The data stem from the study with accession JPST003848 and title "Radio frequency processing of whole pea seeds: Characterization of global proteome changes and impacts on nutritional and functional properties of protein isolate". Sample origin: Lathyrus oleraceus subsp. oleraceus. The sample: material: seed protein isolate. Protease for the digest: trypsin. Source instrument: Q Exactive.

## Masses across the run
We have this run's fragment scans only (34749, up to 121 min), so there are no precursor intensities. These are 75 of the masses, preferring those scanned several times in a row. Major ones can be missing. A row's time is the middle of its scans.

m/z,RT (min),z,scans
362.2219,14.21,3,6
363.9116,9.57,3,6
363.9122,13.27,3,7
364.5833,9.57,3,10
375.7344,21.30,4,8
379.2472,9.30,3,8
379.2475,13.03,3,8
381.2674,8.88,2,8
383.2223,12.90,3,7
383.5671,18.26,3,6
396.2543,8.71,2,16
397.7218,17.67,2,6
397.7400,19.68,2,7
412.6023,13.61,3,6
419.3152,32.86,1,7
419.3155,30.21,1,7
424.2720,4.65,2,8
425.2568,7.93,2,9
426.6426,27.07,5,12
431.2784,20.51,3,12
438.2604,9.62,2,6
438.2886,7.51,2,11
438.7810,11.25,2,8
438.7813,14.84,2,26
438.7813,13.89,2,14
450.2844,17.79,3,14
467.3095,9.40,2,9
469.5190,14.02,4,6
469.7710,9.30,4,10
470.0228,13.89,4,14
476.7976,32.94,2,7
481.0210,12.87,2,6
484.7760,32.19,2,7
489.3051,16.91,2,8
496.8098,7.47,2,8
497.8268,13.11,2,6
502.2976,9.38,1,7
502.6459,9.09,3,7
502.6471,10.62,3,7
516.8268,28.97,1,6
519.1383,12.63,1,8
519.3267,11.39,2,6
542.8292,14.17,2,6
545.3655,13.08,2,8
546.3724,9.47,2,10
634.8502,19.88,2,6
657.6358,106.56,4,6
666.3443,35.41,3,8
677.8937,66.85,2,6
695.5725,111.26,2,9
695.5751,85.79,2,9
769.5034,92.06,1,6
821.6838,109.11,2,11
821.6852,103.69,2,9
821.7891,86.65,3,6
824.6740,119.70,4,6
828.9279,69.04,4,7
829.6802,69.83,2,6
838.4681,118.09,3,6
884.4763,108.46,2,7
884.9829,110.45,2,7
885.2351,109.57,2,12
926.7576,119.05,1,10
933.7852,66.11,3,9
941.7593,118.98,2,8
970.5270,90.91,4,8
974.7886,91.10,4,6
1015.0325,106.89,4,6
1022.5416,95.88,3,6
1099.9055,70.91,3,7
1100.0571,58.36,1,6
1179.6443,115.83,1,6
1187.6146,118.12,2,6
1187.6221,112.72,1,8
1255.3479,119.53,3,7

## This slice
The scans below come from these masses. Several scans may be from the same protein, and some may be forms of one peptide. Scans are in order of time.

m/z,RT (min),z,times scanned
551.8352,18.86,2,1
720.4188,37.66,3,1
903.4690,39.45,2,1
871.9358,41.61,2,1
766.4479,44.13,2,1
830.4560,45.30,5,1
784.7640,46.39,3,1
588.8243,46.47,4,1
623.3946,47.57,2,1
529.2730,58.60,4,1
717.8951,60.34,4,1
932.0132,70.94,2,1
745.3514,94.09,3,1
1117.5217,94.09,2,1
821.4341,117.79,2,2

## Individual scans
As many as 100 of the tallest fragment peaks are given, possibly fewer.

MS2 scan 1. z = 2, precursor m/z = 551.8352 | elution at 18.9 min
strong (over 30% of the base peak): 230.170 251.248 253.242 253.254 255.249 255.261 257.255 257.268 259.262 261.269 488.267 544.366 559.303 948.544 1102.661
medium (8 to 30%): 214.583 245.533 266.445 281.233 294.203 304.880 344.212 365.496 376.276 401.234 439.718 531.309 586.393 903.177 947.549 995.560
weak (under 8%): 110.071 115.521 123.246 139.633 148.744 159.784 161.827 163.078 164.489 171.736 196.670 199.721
Top candidate: (+229.16)-NGSAPAK(+229.16) [95%]
Protein: RRM domain-containing protein (KIW84_074014, A0A9D4VQF2)
Interpreted peaks: tag ion (230.170); b1 (344.212); y1 (376.276); b2 (401.234); b3 (488.267); a4 (531.309); y3 (544.366); b4 (559.303); p (1102.661)

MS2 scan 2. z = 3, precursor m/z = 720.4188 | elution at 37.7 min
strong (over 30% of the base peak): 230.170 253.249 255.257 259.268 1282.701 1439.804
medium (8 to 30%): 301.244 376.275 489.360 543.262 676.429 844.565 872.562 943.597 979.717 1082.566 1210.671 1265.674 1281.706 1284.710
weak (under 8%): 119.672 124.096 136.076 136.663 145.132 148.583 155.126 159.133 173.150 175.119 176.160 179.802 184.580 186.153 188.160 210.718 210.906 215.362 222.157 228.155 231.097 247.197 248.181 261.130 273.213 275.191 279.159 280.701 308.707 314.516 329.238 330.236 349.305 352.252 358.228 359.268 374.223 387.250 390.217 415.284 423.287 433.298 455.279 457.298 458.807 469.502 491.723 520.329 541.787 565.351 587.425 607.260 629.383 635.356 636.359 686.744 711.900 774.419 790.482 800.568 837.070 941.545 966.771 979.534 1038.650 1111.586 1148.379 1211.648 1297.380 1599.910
Top candidate: no peptide assigned

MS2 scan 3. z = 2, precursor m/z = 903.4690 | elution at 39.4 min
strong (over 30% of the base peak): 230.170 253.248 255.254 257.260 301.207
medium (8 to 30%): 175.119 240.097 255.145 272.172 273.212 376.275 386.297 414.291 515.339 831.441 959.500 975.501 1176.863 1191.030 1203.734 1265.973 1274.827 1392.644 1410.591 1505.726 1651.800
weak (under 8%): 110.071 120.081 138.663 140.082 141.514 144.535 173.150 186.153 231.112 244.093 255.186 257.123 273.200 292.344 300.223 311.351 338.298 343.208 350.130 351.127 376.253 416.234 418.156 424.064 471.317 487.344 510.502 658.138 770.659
Top candidate: (+229.16)-AITSNDQQQFTAPR [99%]
Protein: 12-oxophytodienoate reductase 11 (PsOPR4, Q76FR8)
Interpreted peaks: imm F (120.081); y1 (175.119); tag ion (230.170); y2-NH3 (255.145); y2 (272.172); a1 (273.212); b1 (301.207); y3 (343.208); a2 (386.297); b2 (414.291); internal-TSND (418.156); a3 (487.344); b3 (515.339); b6 (831.441); b7 (959.500); y8 (975.501); y12 (1392.644); y13 (1505.726)

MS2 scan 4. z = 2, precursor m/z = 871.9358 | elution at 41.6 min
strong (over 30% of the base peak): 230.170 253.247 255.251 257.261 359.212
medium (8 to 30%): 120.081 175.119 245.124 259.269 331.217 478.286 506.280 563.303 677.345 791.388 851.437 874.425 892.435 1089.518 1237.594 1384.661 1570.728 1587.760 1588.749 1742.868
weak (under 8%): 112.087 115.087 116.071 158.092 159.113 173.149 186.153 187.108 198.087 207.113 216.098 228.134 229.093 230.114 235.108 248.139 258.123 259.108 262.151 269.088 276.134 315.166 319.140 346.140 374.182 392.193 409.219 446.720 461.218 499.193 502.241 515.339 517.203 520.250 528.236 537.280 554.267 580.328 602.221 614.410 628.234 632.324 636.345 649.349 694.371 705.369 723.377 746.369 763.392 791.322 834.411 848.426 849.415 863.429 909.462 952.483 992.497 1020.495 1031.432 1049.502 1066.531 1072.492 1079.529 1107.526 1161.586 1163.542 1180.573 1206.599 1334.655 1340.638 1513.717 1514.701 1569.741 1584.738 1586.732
Top candidate: (+229.16)-EFGNNTQSVQFSR [99%]
Protein: 60S ribosomal protein L28-2 (KIW84_058102, A0A9D5ANL3)
Interpreted peaks: imm R-NH3 (112.087); imm F (120.081); y1-NH3 (158.092); y1 (175.119); tag ion (230.170); y2-NH3 (245.124); y2 (262.151); internal-QSV (315.166); internal-FGN (319.140); a1 (331.217); b1 (359.212); y3-NH3 (392.193); y3 (409.219); a2 (478.286); b2 (506.280); y4-NH3 (520.250); y4 (537.280); b3 (563.303); y5 (636.345); a4 (649.349); b4 (677.345); y6-H2O (705.369); y6 (723.377); a5 (763.392); b5 (791.388); y7-NH3 (834.411); y7 (851.437); p-NH3 2+ (863.429); b6-H2O (874.425); b6 (892.435); y8 (952.483); a7 (992.497); b7 (1020.495); y9-NH3 (1049.502); y9 (1066.531); a8 (1079.529); b8-H2O (1089.518); b8 (1107.526); y10-NH3 (1163.542); y10 (1180.573); b9 (1206.599); y11 (1237.594); b10 (1334.655); y12 (1384.661); p (1742.868)

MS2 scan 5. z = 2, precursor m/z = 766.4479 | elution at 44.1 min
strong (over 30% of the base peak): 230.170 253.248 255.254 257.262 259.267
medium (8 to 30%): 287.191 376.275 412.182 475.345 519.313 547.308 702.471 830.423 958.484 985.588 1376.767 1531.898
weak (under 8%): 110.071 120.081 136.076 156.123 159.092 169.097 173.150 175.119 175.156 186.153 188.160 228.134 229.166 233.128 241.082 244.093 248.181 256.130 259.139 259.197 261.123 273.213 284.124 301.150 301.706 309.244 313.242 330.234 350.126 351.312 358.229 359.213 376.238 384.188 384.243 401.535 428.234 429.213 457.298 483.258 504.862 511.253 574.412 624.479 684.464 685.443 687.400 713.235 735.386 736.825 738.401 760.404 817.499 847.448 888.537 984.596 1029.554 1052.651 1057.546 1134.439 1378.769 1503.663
Top candidate: (+229.16)-GPYPADQVVK(+229.16) [99%]
Protein: DUF3700 domain-containing protein (KIW84_056873, A0A9D4X0M3)
Interpreted peaks: imm Y (136.076); tag ion (230.170); a1 (259.197); internal-PAD (284.124); b1 (287.191); y1 (376.275); b2 (384.243); internal-PADQ (412.182); internal-PYPA (429.213); y2 (475.345); internal-PADQV (511.253); a3 (519.313); b3 (547.308); y3 (574.412); y4-H2O (684.464); y4-NH3 (685.443); y4 (702.471); y5 (817.499); b6 (830.423); y6 (888.537); b7 (958.484); y7 (985.588); a8 (1029.554); b8 (1057.546)

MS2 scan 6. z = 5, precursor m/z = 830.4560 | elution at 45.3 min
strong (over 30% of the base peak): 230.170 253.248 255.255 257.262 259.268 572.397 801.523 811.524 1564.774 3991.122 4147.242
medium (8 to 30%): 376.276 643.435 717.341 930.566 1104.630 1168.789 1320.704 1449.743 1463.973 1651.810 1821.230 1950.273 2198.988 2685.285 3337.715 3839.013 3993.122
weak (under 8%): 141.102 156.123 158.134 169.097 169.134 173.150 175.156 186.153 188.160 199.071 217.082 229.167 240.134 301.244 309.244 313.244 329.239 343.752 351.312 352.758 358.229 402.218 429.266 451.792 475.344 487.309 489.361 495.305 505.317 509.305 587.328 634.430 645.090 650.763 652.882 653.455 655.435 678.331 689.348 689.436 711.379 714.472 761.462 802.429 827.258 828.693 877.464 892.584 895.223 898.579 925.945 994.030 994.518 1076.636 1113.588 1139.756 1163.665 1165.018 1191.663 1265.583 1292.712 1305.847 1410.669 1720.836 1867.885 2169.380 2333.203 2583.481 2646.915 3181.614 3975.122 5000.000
Top candidate: (+229.16)-VK(+229.16)DESSSEEDSSESEDEK(+229.16)PVVK(+229.16)PAAPVK(+229.16) [99%]
Protein: RRM domain-containing protein (KIW84_074014, A0A9D4VQF2)
Interpreted peaks: tag ion (230.170); internal-PAA (240.134); a1 (301.244); b1 (329.239); b2 2+ (343.752); y1 (376.276); y2 (475.344); b5 2+ (509.305); y3 (572.397); b7-H2O 2+ (587.328); y8 2+ (634.430); y4 (643.435); y12 3+ (650.763); internal-K(+229.16)PVV (653.455); y5 (714.472); b3 (801.523); y6 (811.524); b4 (930.566); a6 (1076.636); b6 (1104.630); a7 (1163.665); y7 (1168.789); b7 (1191.663); a8 (1292.712); b8 (1320.704); b9 (1449.743); y10 (1463.973); b10 (1564.774); b11 (1651.810); b12-H2O (1720.836); y11 (1821.230); b13 (1867.885); y12 (1950.273); b16 (2198.988); b18 (2685.285); b22 (3337.715)

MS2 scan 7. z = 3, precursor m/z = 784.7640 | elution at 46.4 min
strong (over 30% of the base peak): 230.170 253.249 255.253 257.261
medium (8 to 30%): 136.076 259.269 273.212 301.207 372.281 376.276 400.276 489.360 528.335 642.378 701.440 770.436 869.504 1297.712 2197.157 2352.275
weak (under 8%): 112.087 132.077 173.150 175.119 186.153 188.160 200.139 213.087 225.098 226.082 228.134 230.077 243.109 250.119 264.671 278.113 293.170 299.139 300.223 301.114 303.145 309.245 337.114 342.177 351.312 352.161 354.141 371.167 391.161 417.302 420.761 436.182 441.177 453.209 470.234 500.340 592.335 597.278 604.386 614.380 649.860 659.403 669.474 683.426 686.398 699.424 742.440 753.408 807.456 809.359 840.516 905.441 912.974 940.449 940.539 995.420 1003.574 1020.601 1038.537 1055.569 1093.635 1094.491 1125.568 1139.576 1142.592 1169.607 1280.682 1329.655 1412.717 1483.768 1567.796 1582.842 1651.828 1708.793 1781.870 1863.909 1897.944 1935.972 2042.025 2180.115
Top candidate: (+229.16)-AVQNQVADNYYRPDLK(+229.16) [99%]
Protein: 60S ribosomal protein L28-2 (KIW84_058102, A0A9D5ANL3)
Interpreted peaks: imm R-NH3 (112.087); imm Y (136.076); tag ion (230.170); a1 (273.212); internal-ADN (301.114); b1 (301.207); internal-VQN (342.177); internal-QNQ (371.167); a2 (372.281); y1 (376.276); b2 (400.276); y5-NH3 2+ (420.761); internal-NYY (441.177); internal-VQNQ (470.234); y2 (489.360); a3 (500.340); b3 (528.335); y7 2+ (592.335); internal-NYYR (597.278); y3 (604.386); a4 (614.380); b4 (642.378); y4-H2O (683.426); y4 (701.440); a5 (742.440); b5-NH3 (753.408); b5 (770.436); y5-NH3 (840.516); b6 (869.504); y13 2+ (912.974); b7 (940.539); y6-NH3 (1003.574); y6 (1020.601); b8-NH3 (1038.537); b8 (1055.569); b9 (1169.607); y8-NH3 (1280.682); y8 (1297.712); y10 (1483.768); y11 (1582.842); b12 (1651.828); b14 (1863.909); y14-NH3 (1935.972); p (2352.275)

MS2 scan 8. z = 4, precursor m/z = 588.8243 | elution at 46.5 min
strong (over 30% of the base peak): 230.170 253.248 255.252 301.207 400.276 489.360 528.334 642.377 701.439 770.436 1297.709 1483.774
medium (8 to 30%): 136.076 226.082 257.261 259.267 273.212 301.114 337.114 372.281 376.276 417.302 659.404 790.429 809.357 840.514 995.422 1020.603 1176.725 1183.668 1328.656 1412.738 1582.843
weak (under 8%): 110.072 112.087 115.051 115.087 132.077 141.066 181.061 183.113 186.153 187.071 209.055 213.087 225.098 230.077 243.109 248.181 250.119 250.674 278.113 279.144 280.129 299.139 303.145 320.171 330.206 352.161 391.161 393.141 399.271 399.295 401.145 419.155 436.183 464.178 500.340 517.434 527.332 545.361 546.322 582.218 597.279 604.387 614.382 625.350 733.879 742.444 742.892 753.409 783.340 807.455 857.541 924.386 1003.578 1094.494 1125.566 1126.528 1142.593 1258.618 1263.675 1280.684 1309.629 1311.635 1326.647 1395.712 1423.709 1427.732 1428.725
The same neutral mass as scan 7, at another charge and at about the same time. Recurring here: scan 7's y1, y2, y3, y4, y6, y8, y10 and y11.
Top candidate: (+229.16)-AVQNQVADNYYRPDLK(+229.16) [99%]
Protein: 60S ribosomal protein L28-2 (KIW84_058102, A0A9D5ANL3)
Interpreted peaks: imm R-NH3 (112.087); imm Y (136.076); internal-AD (187.071); internal-PD (213.087); internal-DN (230.077); tag ion (230.170); internal-QN (243.109); internal-NY-CO (250.119); a1 (273.212); internal-NY (278.113); internal-ADN (301.114); b1 (301.207); internal-YR (320.171); a2 (372.281); y1 (376.276); internal-DNY (393.141); b2 (400.276); internal-ADNY (464.178); y2 (489.360); a3 (500.340); b3 (528.334); internal-NYYR (597.279); y3 (604.387); a4 (614.382); b4-NH3 (625.350); b4 (642.377); y4 (701.439); y10-NH3 2+ (733.879); a5 (742.444); b5-NH3 (753.409); b5 (770.436); y5-NH3 (840.514); y5 (857.541); y6-NH3 (1003.578); y6 (1020.603); y7 (1183.668); y8-NH3 (1280.684); y8 (1297.709); y9-NH3 (1395.712); y9 (1412.738); y10 (1483.774); y11 (1582.843)

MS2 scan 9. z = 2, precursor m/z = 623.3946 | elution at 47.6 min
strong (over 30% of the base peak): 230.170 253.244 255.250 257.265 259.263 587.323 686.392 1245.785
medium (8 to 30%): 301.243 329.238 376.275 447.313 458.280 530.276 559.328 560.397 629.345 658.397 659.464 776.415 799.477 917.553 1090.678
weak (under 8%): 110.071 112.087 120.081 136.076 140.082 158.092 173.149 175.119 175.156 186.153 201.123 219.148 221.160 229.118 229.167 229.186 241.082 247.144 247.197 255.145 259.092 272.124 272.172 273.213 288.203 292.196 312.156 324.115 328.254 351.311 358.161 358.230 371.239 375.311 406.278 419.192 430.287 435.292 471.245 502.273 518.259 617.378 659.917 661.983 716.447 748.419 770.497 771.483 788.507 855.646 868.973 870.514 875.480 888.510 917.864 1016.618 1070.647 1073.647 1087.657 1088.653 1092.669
Top candidate: (+229.16)-VEEVIAK(+229.16) [98%]
Protein: RRM domain-containing protein (KIW84_074014, A0A9D4VQF2)
Interpreted peaks: tag ion (230.170); a1 (301.243); b1 (329.238); internal-EEV (358.161); y1 (376.275); a2 (430.287); y2 (447.313); b2 (458.280); internal-EEVI (471.245); a3 (559.328); y3 (560.397); b3 (587.323); a4 (658.397); y4 (659.464); b4 (686.392); y5-H2O (770.497); y5-NH3 (771.483); y5 (788.507); b5 (799.477); b6 (870.514); y6 (917.553); p (1245.785)
Apparently also in the isolation window: (+229.16)-QGDVFVVPR/2 at m/z 623.36, with y1 (175.119); y2 (272.172); y3 (371.239); b3 (530.276); y5 (617.378); b4 (629.345); y6 (716.447); b5 (776.415); b6 (875.480)

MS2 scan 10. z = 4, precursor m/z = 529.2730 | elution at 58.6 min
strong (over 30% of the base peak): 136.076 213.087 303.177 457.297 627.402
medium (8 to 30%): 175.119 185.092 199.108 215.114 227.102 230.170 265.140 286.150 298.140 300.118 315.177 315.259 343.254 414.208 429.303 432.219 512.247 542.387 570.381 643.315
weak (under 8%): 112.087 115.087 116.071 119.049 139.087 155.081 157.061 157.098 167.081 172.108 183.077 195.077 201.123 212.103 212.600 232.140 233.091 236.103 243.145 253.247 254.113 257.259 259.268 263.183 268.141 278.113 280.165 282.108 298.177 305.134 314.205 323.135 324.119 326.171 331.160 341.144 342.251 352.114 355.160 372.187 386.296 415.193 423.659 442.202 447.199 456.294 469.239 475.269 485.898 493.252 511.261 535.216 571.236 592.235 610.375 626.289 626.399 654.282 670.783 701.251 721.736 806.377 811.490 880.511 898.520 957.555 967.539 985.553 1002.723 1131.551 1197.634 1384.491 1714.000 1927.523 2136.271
Top candidate: unknown

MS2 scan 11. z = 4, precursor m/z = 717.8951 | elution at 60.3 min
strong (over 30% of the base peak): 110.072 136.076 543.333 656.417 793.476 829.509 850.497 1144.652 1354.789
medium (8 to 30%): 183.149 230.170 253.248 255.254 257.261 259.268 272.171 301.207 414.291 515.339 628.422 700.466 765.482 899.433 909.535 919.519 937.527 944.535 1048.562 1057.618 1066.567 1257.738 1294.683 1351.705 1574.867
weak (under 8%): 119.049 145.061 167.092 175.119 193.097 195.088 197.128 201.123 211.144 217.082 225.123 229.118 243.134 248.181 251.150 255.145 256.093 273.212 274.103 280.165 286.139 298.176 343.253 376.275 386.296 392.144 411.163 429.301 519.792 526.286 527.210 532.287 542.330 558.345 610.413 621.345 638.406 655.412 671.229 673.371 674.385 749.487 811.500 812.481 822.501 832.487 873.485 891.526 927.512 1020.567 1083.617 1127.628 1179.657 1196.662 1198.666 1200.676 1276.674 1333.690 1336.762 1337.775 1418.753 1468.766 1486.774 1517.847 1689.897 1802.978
Top candidate: (+229.16)-AIELHGSELDGYPLSIDEAK(+229.16)PR [99%]
Protein: RRM domain-containing protein (KIW84_074014, A0A9D4VQF2)
Interpreted peaks: imm H (110.072); imm Y (136.076); internal-GS (145.061); internal-HG-CO (167.092); y1 (175.119); internal-PL-CO (183.149); internal-HG (195.088); internal-LS (201.123); internal-PL (211.144); internal-SE (217.082); internal-IE-H2O (225.123); internal-LD (229.118); tag ion (230.170); internal-IE (243.134); internal-LH (251.150); y2-NH3 (255.145); internal-GSE-H2O (256.093); y2 (272.171); a1 (273.212); internal-GSE (274.103); internal-PLS-H2O (280.165); internal-LDG (286.139); internal-PLS (298.176); b1 (301.207); a2 (386.296); internal-HGSE (411.163); b2 (414.291); internal-AK(+229.16) (429.301); a3 (515.339); internal-PLSID (526.286); b3 (543.333); internal-EAK(+229.16) (558.345); a4 (628.422); b4-H2O (638.406); b4 (656.417); internal-DEAK(+229.16) (673.371); y4 (700.466); a5 (765.482); b5 (793.476); y5-H2O (811.500); y5-NH3 (812.481); a6 (822.501); y5 (829.509); b6-H2O (832.487); b6 (850.497); a7 (909.535); b7-H2O (919.519); y6-NH3 (927.512); b7 (937.527); y6 (944.535); b8-H2O (1048.562); y7 (1057.618); b8 (1066.567); y8-NH3 (1127.628); y8 (1144.652); b9 (1179.657); y9 (1257.738); b10-H2O (1276.674); b10 (1294.683); b11-H2O (1333.690); b11 (1351.705); y10 (1354.789); y11 (1517.847); y12 (1574.867); y13 (1689.897); y14 (1802.978)

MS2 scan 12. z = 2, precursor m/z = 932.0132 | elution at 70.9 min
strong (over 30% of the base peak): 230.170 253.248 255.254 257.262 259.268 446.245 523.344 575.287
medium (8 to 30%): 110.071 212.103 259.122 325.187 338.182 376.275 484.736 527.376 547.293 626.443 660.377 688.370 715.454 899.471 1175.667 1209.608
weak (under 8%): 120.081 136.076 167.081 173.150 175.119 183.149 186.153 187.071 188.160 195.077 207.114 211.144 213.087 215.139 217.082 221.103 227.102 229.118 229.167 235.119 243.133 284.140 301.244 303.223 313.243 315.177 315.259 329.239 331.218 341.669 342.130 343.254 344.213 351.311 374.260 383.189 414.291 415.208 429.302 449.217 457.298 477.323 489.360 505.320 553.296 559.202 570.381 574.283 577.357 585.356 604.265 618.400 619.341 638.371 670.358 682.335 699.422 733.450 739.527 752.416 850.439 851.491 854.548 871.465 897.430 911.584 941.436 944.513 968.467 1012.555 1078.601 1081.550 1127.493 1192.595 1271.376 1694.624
Top candidate: (+229.16)-TDEIPNIVNDFK(+229.16) [99%]
Protein: 12-oxophytodienoate reductase 11 (PsOPR4, Q76FR8)
Interpreted peaks: imm F (120.081); tag ion (230.170); a1 (303.223); internal-IPN (325.187); b1 (331.218); y1 (376.275); b2 (446.245); y2 (523.344); a3 (547.293); b3 (575.287); y3 (638.371); a4 (660.377); b4-H2O (670.358); b4 (688.370); y4 (752.416); y5 (851.491); b6 (899.471); b7 (1012.555); y7 (1078.601); y8 (1175.667)

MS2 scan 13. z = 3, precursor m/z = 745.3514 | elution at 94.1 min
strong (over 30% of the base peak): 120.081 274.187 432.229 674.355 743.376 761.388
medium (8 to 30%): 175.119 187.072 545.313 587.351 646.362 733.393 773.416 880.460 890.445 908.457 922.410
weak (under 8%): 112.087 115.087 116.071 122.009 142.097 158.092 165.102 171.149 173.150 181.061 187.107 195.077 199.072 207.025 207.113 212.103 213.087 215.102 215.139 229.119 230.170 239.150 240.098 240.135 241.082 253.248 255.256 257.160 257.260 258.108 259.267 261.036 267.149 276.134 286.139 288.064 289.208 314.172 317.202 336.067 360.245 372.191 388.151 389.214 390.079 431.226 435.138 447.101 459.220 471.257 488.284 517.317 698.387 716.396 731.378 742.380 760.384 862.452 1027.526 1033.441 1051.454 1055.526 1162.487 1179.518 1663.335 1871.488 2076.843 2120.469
Top candidate: [+229.1629]-SDIESFFQEC[+45.9877]GEVVDVR [90%]
Protein: RRM domain-containing protein (KIW84_074014, A0A9D4VQF2)
Interpreted peaks: imm R-NH3 (112.087); imm F (120.081); y1-NH3 (158.092); y1 (175.119); internal-GE (187.072); internal-VD-CO (187.107); internal-C[+45.9877]G (207.025); internal-VD (215.102); internal-DI (229.119); tag ion (230.170); internal-QE-H2O (240.098); y2-NH3 (257.160); internal-QE (258.108); y2 (274.187); internal-FQ (276.134); internal-GEV (286.139); a1 (289.208); internal-VVD (314.172); b1 (317.202); internal-EC[+45.9877]G (336.067); y3-NH3 (372.191); y3 (389.214); b2 (432.229); internal-C[+45.9877]GEV (435.138); y4-NH3 (471.257); y4 (488.284); a3 (517.317); b3 (545.313); y5 (587.351); a4 (646.362); b4 (674.355); y6-H2O (698.387); y6 (716.396); a5 (733.393); b5-H2O (743.376); b5 (761.388); y7 (773.416); a6 (880.460); b6-H2O (890.445); b6 (908.457); y8 (922.410); a7 (1027.526); y9-H2O (1033.441); y9 (1051.454); b7 (1055.526); y10-NH3 (1162.487); y10 (1179.518)

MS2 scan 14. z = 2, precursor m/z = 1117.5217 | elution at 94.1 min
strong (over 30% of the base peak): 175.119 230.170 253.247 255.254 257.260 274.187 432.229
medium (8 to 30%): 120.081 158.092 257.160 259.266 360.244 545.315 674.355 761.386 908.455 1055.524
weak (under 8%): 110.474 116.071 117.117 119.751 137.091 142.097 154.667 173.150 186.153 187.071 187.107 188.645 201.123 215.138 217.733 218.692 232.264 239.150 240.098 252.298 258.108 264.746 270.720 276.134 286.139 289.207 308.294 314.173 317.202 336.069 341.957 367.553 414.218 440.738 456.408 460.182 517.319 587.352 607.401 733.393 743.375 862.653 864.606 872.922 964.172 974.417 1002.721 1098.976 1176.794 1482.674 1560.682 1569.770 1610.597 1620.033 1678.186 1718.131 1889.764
The same neutral mass as scan 13, in a different charge state and at about the same time. The peaks in common include scan 13's b3, b4, b5, b6, b7, y1, y2 and y5.
Top candidate: [+229.1629]-SDIESFFQEC[+45.9877]GEVVDVR [90%]
Protein: RRM domain-containing protein (KIW84_074014, A0A9D4VQF2)
Interpreted peaks: imm F (120.081); y1-NH3 (158.092); y1 (175.119); internal-GE (187.071); tag ion (230.170); internal-QE-H2O (240.098); y2-NH3 (257.160); internal-QE (258.108); y2 (274.187); internal-FQ (276.134); internal-GEV (286.139); a1 (289.207); internal-VVD (314.173); b1 (317.202); internal-EC[+45.9877]G (336.069); b2-H2O (414.218); b2 (432.229); a3 (517.319); b3 (545.315); y5 (587.352); b4 (674.355); a5 (733.393); b5-H2O (743.375); b5 (761.386); b6 (908.455); b7 (1055.524); y13 (1560.682)

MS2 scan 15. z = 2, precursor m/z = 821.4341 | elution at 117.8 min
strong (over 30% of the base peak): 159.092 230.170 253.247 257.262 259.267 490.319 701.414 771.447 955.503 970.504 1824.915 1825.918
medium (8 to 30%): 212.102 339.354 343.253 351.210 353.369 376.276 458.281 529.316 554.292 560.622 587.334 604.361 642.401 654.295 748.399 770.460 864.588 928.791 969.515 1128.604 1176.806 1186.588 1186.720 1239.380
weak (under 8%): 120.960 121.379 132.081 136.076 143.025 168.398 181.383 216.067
Top candidate: none found

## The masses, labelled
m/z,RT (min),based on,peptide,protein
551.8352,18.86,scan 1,(+229.16)-NGSAPAK(+229.16),RRM domain-containing protein (A0A9D4VQF2)
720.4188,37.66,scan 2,unassigned,-
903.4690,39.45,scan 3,(+229.16)-AITSNDQQQFTAPR,PsOPR4
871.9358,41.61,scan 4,(+229.16)-EFGNNTQSVQFSR,60S ribosomal protein L28-2 (A0A9D5ANL3)
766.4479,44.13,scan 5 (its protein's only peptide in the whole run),(+229.16)-GPYPADQVVK(+229.16),DUF3700 domain-containing protein (A0A9D4X0M3) (rests on one peptide)
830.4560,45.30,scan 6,(+229.16)-VK(+229.16)DESSSEEDSSESEDEK(+229.16)PVVK(+229.16)PAAPVK(+229.16),RRM domain-containing protein (A0A9D4VQF2)
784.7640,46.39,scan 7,(+229.16)-AVQNQVADNYYRPDLK(+229.16),60S ribosomal protein L28-2 (A0A9D5ANL3)
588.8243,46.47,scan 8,(+229.16)-AVQNQVADNYYRPDLK(+229.16),60S ribosomal protein L28-2 (A0A9D5ANL3)
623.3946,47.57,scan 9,(+229.16)-VEEVIAK(+229.16),RRM domain-containing protein (A0A9D4VQF2)
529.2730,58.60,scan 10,unassigned,-
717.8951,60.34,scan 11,(+229.16)-AIELHGSELDGYPLSIDEAK(+229.16)PR,RRM domain-containing protein (A0A9D4VQF2)
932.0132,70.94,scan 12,(+229.16)-TDEIPNIVNDFK(+229.16),PsOPR4
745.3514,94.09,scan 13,[+229.1629]-SDIESFFQEC[+45.9877]GEVVDVR,RRM domain-containing protein (A0A9D4VQF2)
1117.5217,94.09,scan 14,[+229.1629]-SDIESFFQEC[+45.9877]GEVVDVR,RRM domain-containing protein (A0A9D4VQF2)
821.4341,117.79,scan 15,unassigned,-

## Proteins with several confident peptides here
- Scans 1, 6, 9, 11, 13 and 14: 5 peptides of RRM domain-containing protein (KIW84_074014, A0A9D4VQF2). These scans cover residues 46-52, 62-89, 173-179, 369-385 and 512-533 of its 1673 residues.
- Scans 3 and 12: 2 peptides of 12-oxophytodienoate reductase 11 (PsOPR4, Q76FR8). These scans cover residues 131-144 and 148-159 of its 362 residues.
- Scans 4, 7 and 8: 2 peptides of 60S ribosomal protein L28-2 (KIW84_058102, A0A9D5ANL3). These scans cover residues 55-67 and 132-147 of its 175 residues.